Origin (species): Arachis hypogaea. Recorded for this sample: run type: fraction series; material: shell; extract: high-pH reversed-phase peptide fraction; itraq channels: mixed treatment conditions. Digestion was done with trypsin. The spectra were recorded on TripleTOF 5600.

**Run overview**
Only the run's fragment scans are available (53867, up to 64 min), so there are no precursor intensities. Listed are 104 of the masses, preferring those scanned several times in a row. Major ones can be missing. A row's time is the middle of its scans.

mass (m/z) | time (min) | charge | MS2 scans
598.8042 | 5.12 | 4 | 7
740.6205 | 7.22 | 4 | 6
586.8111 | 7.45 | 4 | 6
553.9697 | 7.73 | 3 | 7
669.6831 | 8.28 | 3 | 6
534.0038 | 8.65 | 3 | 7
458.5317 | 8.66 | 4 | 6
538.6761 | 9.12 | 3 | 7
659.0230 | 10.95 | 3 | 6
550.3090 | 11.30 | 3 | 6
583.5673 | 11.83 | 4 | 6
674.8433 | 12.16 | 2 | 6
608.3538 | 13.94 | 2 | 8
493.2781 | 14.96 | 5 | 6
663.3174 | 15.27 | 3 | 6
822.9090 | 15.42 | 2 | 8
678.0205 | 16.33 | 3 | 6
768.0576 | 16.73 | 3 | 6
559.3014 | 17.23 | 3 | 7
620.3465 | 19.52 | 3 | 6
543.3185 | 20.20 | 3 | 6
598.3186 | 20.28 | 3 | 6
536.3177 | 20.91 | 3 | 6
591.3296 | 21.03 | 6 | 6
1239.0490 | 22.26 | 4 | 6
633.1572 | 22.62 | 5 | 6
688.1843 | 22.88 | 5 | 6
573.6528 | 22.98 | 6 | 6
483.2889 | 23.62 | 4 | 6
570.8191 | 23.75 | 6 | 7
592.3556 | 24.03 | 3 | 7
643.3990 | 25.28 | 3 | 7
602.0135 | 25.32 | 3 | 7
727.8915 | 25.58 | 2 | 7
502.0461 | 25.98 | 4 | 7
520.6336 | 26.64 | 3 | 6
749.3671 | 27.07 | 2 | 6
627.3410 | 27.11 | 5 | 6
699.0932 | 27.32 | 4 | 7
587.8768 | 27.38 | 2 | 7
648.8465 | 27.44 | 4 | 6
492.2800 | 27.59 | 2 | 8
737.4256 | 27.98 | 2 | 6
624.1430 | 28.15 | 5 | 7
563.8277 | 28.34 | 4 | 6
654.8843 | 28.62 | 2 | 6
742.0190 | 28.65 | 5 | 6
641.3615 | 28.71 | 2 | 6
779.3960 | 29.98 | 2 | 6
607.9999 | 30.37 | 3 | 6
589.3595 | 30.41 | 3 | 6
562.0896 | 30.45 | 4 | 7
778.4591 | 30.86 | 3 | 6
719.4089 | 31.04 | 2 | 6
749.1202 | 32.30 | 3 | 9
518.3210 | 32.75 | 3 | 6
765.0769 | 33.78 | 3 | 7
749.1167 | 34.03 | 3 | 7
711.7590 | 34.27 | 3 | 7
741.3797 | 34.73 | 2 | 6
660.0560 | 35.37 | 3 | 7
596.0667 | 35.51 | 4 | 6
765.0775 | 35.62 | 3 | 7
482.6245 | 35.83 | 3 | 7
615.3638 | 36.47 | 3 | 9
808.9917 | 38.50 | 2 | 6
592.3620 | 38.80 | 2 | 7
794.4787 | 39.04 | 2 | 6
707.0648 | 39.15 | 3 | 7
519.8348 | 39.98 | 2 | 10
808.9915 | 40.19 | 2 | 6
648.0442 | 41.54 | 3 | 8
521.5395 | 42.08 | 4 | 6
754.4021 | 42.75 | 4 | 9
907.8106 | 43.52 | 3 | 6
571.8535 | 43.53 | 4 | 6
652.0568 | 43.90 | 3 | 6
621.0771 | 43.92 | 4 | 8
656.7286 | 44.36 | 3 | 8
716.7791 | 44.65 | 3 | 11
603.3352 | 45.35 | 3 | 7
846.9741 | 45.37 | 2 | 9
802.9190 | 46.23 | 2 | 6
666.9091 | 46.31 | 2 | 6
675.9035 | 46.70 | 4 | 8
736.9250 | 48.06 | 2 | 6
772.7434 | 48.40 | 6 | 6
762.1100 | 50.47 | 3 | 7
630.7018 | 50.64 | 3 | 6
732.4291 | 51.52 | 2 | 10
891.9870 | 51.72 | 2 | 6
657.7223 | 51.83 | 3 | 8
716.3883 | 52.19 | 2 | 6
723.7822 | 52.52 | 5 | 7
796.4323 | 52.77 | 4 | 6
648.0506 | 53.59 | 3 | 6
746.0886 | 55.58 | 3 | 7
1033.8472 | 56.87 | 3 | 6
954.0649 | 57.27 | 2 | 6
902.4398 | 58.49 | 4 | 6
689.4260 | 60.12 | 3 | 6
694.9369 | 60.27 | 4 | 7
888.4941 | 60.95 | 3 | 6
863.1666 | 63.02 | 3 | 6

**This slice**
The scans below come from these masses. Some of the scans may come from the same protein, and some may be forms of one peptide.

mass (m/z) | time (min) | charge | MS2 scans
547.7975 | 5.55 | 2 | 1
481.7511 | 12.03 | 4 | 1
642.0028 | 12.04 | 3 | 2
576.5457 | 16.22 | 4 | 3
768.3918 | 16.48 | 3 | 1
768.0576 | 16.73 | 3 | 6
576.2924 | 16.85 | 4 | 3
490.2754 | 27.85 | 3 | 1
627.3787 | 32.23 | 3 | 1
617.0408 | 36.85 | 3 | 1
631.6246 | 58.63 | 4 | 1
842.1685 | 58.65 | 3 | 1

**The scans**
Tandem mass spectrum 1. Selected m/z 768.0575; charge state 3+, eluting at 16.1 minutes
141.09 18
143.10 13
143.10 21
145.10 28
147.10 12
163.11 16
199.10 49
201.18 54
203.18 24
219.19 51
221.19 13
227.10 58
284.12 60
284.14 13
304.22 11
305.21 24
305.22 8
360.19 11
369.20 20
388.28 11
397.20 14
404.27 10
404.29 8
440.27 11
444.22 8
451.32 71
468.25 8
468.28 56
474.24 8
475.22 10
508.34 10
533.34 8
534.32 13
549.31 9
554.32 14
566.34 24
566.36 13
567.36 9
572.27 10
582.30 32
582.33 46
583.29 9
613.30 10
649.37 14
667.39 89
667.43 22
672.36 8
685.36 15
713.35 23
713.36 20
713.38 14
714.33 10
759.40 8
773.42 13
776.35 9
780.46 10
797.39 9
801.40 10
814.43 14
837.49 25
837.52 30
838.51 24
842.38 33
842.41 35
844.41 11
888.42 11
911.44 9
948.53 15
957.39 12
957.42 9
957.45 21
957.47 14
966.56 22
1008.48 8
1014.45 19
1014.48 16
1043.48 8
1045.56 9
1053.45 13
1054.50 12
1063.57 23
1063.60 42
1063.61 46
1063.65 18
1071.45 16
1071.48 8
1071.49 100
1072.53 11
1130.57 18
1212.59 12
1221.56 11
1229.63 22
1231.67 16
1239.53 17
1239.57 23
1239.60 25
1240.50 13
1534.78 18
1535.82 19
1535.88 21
Interpreted peaks:
451.32: y1 +K(+304.21)
566.34: y2 +D
667.39: y3 +T
780.46: y4 +I
837.49: y5 +G
1063.60: y7 +PE
1231.67: y9 +PA
468.28: b1 +(+304.21)-Y
582.33: b2 +N
713.36: b3 +M
842.41: b4 +E
957.42: b5 +N(+0.98)
1014.45: b6 +G
1071.48: b7 +G
1239.57: b9 +PA
948.53: y6-H2O
1053.45: b7-H2O
1221.56: b9-H2O
554.32: a2
685.36: a3
Possible sequences: {"(+304.21)-YNMEN(+0.98)GGPAPEGITDK(+304.21)": "more likely than not, 80%", "(+304.21)-YN(+0.98)MENGGPAPEGITDK(+304.21)": "less likely, 15%"}

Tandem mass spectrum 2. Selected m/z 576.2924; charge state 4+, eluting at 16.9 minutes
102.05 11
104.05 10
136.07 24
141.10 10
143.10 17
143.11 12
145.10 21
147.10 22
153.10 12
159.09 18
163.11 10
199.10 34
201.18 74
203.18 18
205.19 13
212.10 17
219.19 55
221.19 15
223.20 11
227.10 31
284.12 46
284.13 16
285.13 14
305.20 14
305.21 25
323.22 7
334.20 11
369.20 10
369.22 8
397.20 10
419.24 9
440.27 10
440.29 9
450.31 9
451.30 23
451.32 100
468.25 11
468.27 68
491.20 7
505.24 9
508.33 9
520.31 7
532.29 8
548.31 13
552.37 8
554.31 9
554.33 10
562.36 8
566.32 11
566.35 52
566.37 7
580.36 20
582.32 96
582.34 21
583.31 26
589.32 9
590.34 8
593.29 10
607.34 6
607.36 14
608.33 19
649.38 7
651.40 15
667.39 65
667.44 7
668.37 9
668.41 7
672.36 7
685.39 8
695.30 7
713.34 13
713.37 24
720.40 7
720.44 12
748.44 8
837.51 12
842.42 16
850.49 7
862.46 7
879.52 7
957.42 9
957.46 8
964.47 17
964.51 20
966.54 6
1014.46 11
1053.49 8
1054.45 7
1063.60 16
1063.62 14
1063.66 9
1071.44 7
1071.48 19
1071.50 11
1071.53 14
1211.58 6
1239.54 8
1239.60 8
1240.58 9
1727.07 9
Interpreted peaks:
451.32: y1 +K(+304.21)
566.35: y2 +D
667.39: y3 +T
334.20: y3^2
837.51: y5 +GI
966.54: y6 +E
1063.60: y7 +P
532.29: y7^2
468.27: b1 +(+304.21)-Y
582.32: b2 +N
713.37: b3 +M
957.42: b5 +EN(+0.98)
1014.46: b6 +G
1071.48: b7 +G
1239.54: b9 +PA
649.38: y3-H2O
607.34: y9-H2O^2
1054.45: b7-NH3
440.29: a1
554.33: a2
104.05: immonium M
305.21: whole tag
Possible sequences: {"(+304.21)-YNMEN(+0.98)GGPAPEGITDK(+304.21)": "almost certain, 98%"}

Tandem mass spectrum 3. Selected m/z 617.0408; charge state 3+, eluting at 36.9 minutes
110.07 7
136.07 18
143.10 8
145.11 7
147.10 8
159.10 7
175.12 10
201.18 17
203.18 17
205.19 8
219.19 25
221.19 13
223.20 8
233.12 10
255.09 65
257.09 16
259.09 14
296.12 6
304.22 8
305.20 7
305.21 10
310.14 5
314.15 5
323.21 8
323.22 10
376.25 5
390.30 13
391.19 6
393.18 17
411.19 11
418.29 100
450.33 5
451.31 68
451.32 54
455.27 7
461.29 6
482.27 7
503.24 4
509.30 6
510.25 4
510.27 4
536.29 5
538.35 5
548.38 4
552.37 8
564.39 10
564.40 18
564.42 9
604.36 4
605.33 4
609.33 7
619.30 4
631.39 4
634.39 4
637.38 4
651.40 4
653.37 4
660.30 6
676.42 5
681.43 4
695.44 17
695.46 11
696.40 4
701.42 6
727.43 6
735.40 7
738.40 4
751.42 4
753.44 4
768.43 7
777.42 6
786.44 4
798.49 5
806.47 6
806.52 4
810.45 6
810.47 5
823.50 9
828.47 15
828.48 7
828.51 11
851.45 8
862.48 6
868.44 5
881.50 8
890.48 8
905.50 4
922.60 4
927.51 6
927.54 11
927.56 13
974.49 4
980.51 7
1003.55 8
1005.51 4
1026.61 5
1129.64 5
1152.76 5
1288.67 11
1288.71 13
Interpreted peaks:
451.32: y1 +K(+304.21)
564.40: y2 +L
695.44: y3 +M
823.50: y4 +Q
418.29: b1 +(+304.21)-L
727.43: b4 +PPD
828.48: b5 +T
927.54: b6 +V
1026.61: b7 +V
806.47: y4-NH3
810.47: b5-H2O
390.30: a1
305.21: whole tag
Possible sequences: {"(+304.21)-LPPDTVVQMLK(+304.21)": "almost certain, 99%"}

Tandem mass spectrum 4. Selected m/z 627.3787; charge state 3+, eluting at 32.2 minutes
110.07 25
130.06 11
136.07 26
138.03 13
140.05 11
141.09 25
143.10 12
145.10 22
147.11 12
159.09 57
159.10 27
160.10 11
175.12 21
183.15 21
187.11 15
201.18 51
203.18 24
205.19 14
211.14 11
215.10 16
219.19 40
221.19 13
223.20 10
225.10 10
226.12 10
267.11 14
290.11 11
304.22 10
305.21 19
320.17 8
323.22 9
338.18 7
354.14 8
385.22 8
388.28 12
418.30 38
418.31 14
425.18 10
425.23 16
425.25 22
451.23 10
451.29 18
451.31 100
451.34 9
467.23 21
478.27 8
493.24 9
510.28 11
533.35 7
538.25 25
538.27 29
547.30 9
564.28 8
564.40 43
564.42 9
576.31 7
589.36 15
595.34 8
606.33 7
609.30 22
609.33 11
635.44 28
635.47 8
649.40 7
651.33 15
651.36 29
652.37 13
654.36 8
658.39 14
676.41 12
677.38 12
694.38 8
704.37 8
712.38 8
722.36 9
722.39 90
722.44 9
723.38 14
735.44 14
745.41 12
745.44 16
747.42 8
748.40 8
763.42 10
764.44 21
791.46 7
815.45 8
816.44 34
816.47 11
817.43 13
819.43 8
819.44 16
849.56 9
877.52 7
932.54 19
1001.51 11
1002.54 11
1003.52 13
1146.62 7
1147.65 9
Interpreted peaks:
451.31: y1 +K(+304.21)
564.40: y2 +L
635.44: y3 +A
338.18: b3 +LSH
467.23: b4 +E
538.27: b5 +A
651.36: b6 +L
722.39: b7 +A
819.44: b8 +P
932.54: b9 +L
1146.62: b11 +VD
320.17: b3-H2O
704.37: b7-H2O
425.18: int SHEA
451.23: int HEAL
110.07: immonium H
Possible sequences: {"LSHEALAPLVDVALK(+304.21)": "almost certain, 99%"}

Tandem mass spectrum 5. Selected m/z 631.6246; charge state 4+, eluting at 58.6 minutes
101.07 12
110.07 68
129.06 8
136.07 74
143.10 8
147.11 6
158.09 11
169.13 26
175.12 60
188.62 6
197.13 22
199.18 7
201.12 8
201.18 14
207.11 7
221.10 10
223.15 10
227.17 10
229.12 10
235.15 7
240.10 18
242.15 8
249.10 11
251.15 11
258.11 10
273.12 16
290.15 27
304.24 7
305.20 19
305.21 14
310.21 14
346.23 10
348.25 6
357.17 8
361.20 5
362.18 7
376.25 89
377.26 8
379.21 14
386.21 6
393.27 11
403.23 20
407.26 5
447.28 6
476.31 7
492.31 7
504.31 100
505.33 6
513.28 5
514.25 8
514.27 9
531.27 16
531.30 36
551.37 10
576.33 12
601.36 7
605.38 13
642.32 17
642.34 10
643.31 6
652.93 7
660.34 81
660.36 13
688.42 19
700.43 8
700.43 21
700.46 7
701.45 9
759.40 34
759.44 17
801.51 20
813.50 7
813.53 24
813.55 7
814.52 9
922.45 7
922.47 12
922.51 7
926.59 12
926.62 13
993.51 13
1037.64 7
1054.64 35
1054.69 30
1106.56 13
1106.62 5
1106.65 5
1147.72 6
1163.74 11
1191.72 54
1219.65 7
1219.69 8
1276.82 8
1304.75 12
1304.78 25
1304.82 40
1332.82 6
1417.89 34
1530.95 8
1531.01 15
Interpreted peaks:
175.12: y1 +R
290.15: y2 +D
403.23: y3 +I
531.30: y4 +Q
660.34: y5 +E
759.40: y6 +V
922.47: y7 +Y
993.51: y8 +A
1106.56: y9 +L
1219.65: y10 +L
376.25: b1 +(+304.21)-A
504.31: b2 +Q
601.36: b3 +P
700.43: b4 +V
813.50: b5 +L
926.59: b6 +L
1054.64: b7 +Q
1191.72: b8 +H
1304.78: b9 +L
1417.89: b10 +L
1530.95: b11 +L
801.51: b12^2 +A
158.09: y1-NH3
273.12: y2-NH3
386.21: y3-NH3
513.28: y4-H2O
514.25: y4-NH3
642.32: y5-H2O
643.31: y5-NH3
1037.64: b7-NH3
700.43: b10-H2O^2
348.25: a1
476.31: a2
169.13: int PV-CO
197.13: int PV
199.18: int LL-CO
227.17: int LL
229.12: int VE
242.15: int LQ
310.21: int PVL
688.42: int PVLLQH
110.07: immonium H
136.07: immonium Y
305.21: whole tag
Possible sequences: {"(+304.21)-AQPVLLQHLLLAYVEQIDR": "almost certain, 99%"}

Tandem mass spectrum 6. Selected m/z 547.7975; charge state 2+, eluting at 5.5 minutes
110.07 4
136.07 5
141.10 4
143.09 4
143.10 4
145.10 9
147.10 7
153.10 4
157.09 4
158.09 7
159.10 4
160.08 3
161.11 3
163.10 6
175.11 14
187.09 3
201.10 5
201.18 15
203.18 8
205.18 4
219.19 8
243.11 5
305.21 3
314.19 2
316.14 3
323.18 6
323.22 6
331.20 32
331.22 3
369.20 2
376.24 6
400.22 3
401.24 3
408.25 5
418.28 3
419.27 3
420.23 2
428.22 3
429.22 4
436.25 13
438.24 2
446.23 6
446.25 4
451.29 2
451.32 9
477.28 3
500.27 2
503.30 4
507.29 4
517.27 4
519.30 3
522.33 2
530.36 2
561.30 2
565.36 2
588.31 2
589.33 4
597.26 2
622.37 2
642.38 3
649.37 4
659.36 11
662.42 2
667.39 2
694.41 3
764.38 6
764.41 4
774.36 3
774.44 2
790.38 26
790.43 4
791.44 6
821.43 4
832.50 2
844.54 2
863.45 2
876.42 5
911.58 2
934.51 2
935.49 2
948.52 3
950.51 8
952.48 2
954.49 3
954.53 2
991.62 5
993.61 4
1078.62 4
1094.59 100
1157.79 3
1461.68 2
Interpreted peaks:
331.20: y3 +GVR
517.27: y5 +AN(+0.98)
588.31: y6 +A
659.36: y7 +A
436.25: b1 +(+304.21)-M
507.29: b2 +A
649.37: b4 +AA
764.38: b5 +N(+0.98)
314.19: y3-NH3
408.25: a1
1094.59: p
Possible sequences: {"(+304.21)-MAAAN(+0.98)GVR": "almost certain, 98%"}

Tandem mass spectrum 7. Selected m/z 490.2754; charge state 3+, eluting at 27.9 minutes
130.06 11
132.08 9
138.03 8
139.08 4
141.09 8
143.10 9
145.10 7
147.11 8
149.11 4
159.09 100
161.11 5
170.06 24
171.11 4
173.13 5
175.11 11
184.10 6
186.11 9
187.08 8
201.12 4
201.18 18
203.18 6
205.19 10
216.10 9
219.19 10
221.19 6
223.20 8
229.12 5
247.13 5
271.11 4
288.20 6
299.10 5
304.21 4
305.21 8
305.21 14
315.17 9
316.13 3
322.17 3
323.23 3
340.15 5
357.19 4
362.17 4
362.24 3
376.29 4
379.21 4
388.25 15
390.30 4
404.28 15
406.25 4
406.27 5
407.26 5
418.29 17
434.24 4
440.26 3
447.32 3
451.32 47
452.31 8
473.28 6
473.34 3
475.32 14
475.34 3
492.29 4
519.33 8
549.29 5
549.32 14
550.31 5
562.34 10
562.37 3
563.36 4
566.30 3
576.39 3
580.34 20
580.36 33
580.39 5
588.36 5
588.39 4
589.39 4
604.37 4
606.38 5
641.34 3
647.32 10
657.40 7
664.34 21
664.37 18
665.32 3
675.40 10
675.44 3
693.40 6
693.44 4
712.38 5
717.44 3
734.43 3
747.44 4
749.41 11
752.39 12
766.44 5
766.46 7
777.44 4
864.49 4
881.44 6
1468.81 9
Interpreted peaks: nothing assigned
Possible sequences: unidentified

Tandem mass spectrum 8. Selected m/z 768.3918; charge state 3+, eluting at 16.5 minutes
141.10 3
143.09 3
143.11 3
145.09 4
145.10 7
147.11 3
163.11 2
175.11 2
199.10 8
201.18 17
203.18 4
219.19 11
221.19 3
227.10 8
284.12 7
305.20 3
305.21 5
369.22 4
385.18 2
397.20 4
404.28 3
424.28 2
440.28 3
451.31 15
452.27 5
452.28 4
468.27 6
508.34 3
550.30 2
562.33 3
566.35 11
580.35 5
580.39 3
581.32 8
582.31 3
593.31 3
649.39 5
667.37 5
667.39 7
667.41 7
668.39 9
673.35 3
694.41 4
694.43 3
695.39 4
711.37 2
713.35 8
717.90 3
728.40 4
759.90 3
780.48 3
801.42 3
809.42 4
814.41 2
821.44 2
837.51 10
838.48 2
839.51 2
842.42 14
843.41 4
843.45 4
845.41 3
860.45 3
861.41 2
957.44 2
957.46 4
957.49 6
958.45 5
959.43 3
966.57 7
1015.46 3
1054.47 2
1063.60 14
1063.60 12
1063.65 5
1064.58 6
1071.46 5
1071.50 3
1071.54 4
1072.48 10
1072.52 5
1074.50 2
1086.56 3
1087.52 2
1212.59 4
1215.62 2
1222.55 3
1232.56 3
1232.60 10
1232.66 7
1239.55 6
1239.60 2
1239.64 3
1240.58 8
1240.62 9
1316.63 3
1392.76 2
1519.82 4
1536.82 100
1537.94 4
Interpreted peaks:
451.31: y1 +K(+304.21)
566.35: y2 +D
667.39: y3 +T
780.48: y4 +I
837.51: y5 +G
1063.60: y7 +PE
468.27: b1 +(+304.21)-Y
582.31: b2 +N
713.35: b3 +M
842.42: b4 +E
957.44: b5 +N(+0.98)
1071.46: b7 +GG
1239.55: b9 +PA
649.39: y3-H2O
1222.55: b9-NH3
440.28: a1
814.41: a4
305.21: whole tag
668.39: y3 isotope
958.45: b5 isotope
Possible sequences: {"(+304.21)-YNMEN(+0.98)GGPAPEGITDK(+304.21) selected as M+1": "highly likely, 90%"}

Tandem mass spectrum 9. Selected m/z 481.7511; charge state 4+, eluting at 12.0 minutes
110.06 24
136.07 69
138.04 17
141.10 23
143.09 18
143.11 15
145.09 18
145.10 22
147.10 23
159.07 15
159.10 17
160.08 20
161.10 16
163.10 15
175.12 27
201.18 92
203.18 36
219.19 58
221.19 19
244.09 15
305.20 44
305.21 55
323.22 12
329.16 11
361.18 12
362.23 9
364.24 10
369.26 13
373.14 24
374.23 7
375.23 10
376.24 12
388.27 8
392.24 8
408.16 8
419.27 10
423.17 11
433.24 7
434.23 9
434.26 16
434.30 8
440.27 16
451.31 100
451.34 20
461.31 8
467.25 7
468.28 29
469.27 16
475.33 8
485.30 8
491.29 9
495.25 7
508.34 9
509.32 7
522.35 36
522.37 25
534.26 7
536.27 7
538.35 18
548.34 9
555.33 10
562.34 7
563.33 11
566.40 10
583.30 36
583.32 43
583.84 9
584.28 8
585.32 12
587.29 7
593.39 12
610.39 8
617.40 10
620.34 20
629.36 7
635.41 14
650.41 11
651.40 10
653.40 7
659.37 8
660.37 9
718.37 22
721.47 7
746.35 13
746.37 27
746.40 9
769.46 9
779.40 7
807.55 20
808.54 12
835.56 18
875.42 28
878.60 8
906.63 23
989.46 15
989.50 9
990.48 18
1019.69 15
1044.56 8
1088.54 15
Interpreted peaks:
451.31: y1 +K(+304.21)
522.35: y2 +A
593.39: y3 +A
650.41: y4 +G
468.28: b1 +(+304.21)-Y
583.30: b2 +D
746.37: b3 +Y
875.42: b4 +E
989.46: b5 +N
1088.54: b6 +V
718.37: a3
305.21: whole tag
Possible sequences: {"(+304.21)-YDYENVDAGAAK(+304.21)": "almost certain, 99%"}

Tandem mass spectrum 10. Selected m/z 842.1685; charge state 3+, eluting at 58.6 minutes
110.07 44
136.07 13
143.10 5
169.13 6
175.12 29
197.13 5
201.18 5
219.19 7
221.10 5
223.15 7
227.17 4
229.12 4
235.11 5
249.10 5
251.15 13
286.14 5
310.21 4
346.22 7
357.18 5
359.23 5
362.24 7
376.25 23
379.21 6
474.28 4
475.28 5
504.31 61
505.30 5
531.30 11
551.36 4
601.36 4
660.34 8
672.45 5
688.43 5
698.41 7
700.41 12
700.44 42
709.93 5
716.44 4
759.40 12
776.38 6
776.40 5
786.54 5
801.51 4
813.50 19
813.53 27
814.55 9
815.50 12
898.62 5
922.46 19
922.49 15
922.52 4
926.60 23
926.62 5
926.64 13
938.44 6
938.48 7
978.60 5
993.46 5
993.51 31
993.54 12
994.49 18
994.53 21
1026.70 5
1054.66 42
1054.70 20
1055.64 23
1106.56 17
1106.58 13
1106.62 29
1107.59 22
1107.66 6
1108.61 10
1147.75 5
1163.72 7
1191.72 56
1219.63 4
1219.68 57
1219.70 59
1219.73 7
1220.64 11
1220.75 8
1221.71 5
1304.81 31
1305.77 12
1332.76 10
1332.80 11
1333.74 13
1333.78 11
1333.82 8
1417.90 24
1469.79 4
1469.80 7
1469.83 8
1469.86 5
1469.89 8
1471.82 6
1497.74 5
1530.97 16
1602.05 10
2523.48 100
Interpreted peaks:
175.12: y1 +R
660.34: y5
759.40: y6 +V
922.46: y7 +Y
993.51: y8 +A
1106.58: y9 +L
1219.68: y10 +L
1332.76: y11 +L
1469.80: y12 +H
376.25: b1 +(+304.21)-A
504.31: b2 +Q
601.36: b3 +P
700.44: b4 +V
813.50: b5 +L
926.60: b6 +L
1054.66: b7 +Q
1191.72: b8 +H
1304.81: b9 +L
1417.90: b10 +L
1530.97: b11 +L
801.51: b12^2 +A
1163.72: a8
2523.48: p
169.13: int PV-CO
197.13: int PV
223.15: int HL-CO
227.17: int LL
229.12: int VE
235.11: int AY
251.15: int HL
310.21: int PVL
357.18: int VEQ
379.21: int LQH
551.36: int PVLLQ
110.07: immonium H
136.07: immonium Y
1107.59: y9 isotope
Possible sequences: {"(+304.21)-AQPVLLQHLLLAYVEQIDR selected as M+1": "almost certain, 99%"}

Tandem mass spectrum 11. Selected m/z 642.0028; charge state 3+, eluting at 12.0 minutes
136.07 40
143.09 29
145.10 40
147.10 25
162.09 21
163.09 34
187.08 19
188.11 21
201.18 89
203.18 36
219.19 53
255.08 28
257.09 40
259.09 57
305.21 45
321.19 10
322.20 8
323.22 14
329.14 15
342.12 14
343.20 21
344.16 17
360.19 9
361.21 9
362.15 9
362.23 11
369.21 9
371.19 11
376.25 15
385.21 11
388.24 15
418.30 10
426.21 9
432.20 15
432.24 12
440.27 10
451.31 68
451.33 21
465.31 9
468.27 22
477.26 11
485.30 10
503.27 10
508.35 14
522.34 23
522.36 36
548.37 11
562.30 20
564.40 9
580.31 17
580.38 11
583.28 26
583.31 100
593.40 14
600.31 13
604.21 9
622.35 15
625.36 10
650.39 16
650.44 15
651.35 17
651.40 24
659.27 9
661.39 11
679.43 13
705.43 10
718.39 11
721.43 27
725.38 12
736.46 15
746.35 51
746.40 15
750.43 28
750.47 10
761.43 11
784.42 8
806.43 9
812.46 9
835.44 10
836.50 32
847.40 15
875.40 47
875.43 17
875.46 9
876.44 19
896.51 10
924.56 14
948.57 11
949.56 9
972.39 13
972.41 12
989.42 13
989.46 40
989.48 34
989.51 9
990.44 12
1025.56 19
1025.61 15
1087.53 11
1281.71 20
Same neutral mass as scan 9, at another charge and at about the same time. Shared peaks include that scan's b1, b2, b5, y1, y2 and y3.
Interpreted peaks:
451.31: y1 +K(+304.21)
522.36: y2 +A
593.40: y3 +A
468.27: b1 +(+304.21)-Y
583.31: b2 +D
746.35: b3 +Y
875.40: b4 +E
989.46: b5 +N
972.41: b5-NH3
440.27: a1
Possible sequences: {"(+304.21)-YDYENVDAGAAK(+304.21)": "almost certain, 99%"}

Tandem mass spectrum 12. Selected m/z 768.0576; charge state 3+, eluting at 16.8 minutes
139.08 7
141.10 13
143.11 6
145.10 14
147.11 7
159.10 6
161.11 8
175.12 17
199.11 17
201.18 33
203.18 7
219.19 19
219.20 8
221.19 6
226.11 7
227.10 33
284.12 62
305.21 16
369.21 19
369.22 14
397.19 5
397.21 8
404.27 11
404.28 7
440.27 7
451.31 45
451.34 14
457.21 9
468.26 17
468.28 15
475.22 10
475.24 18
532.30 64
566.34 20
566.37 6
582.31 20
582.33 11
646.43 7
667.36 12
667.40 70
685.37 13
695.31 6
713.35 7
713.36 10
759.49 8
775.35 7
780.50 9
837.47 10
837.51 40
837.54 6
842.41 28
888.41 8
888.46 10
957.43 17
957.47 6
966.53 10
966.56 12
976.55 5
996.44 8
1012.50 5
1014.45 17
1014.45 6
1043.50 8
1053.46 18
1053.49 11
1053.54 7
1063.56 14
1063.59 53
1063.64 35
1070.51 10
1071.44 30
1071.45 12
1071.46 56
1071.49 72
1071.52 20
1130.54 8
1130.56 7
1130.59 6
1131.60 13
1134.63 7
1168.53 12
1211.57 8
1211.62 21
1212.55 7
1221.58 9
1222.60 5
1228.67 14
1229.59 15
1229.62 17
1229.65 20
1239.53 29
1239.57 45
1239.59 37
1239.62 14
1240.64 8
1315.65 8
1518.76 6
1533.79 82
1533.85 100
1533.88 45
Same neutral mass as scan 2, in a different charge state and at about the same time. Recurring here: that scan's b9, y1, y2, y3, y5, y6, y7 and y7^2.
Interpreted peaks:
451.31: y1 +K(+304.21)
566.34: y2 +D
667.40: y3 +T
837.51: y5 +GI
966.53: y6 +E
1063.59: y7 +P
532.30: y7^2
1134.63: y8 +A
468.28: b1 +(+304.21)-Y
582.31: b2 +N
713.36: b3 +M
842.41: b4 +E
957.43: b5 +N(+0.98)
1014.45: b6 +G
1071.46: b7 +G
1168.53: b8 +P
1239.57: b9 +A
996.44: b6-H2O
1053.46: b7-H2O
1221.58: b9-H2O
440.27: a1
685.37: a3
1211.57: a9
284.12: int PEG
Possible sequences: {"(+304.21)-YNMEN(+0.98)GGPAPEGITDK(+304.21)": "almost certain, 99%"}

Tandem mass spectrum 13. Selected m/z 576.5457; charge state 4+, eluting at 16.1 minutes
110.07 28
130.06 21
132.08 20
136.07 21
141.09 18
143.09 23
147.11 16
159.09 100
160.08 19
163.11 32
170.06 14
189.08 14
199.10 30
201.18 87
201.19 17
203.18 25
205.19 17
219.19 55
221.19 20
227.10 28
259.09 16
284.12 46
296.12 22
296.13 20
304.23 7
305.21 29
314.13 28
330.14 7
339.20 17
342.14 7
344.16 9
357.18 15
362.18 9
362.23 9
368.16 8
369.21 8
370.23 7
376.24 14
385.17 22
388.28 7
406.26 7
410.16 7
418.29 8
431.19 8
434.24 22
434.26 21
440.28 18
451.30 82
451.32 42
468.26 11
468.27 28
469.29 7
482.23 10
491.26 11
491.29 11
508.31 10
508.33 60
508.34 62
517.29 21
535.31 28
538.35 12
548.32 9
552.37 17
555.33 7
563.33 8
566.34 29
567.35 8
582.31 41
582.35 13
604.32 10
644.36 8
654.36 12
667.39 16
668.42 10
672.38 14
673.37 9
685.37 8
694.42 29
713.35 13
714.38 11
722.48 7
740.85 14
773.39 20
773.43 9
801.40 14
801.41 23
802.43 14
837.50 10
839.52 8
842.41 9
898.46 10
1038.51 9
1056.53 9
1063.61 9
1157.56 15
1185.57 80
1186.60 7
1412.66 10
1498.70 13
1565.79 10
Interpreted peaks:
451.32: y1 +K(+304.21)
566.34: y2 +D
667.39: y3 +T
837.50: y5 +GI
1063.61: y7 +PE
673.37: y11^2
468.27: b1 +(+304.21)-Y
582.31: b2 +N
713.35: b3 +M
842.41: b4 +E
440.28: a1
685.37: a3
Possible sequences: {"(+304.21)-YNMEN(+0.98)GGPAPEGITDK(+304.21) selected as M+1": "more likely than not, 80%", "(+304.21)-YNMENGGPAPEGITDK(+304.21) selected as M+2": "less likely, 10%"}

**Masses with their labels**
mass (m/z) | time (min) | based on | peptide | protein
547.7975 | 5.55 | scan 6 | (+304.21)-MAAAN(+0.98)GVR | phosphoglucomutase (alpha-D-glucose-1,6-bisphosphate-dependent) (A0A444Z2W0)
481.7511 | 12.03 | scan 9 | (+304.21)-YDYENVDAGAAK(+304.21) | phosphoglucomutase (alpha-D-glucose-1,6-bisphosphate-dependent) (A0A444Z2W0)
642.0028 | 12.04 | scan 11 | (+304.21)-YDYENVDAGAAK(+304.21) | phosphoglucomutase (alpha-D-glucose-1,6-bisphosphate-dependent) (A0A444Z2W0)
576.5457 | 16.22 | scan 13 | (+304.21)-YNMEN(+0.98)GGPAPEGITDK(+304.21) selected as M+1 (uncertain) | phosphoglucomutase (alpha-D-glucose-1,6-bisphosphate-dependent) (A0A444Z2W0)
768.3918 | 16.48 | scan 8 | (+304.21)-YNMEN(+0.98)GGPAPEGITDK(+304.21) selected as M+1 | phosphoglucomutase (alpha-D-glucose-1,6-bisphosphate-dependent) (A0A444Z2W0)
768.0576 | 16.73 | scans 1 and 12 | (+304.21)-YNMEN(+0.98)GGPAPEGITDK(+304.21) | phosphoglucomutase (alpha-D-glucose-1,6-bisphosphate-dependent) (A0A444Z2W0)
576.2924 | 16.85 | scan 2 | (+304.21)-YNMEN(+0.98)GGPAPEGITDK(+304.21) | phosphoglucomutase (alpha-D-glucose-1,6-bisphosphate-dependent) (A0A444Z2W0)
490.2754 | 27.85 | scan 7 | unassigned | -
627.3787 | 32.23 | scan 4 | LSHEALAPLVDVALK(+304.21) | phosphoglucomutase (alpha-D-glucose-1,6-bisphosphate-dependent) (A0A444Z2W0)
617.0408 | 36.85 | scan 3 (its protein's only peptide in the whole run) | (+304.21)-LPPDTVVQMLK(+304.21) | glucan endo-1,3-beta-D-glucosidase (A0A445CSY3) (rests on one peptide)
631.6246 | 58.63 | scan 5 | (+304.21)-AQPVLLQHLLLAYVEQIDR | argininosuccinate lyase (A0A445BTQ3)
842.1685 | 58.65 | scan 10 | (+304.21)-AQPVLLQHLLLAYVEQIDR selected as M+1 | argininosuccinate lyase (A0A445BTQ3)

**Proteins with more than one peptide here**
- Scans 1, 2, 4, 6, 8, 9, 11, 12 and 13: 4 peptides of phosphoglucomutase (alpha-D-glucose-1,6-bisphosphate-dependent) (Ahy_A05g022320, A0A444Z2W0). These scans cover residues 78-85, 138-153, 447-458 and 551-565 of its 582 residues.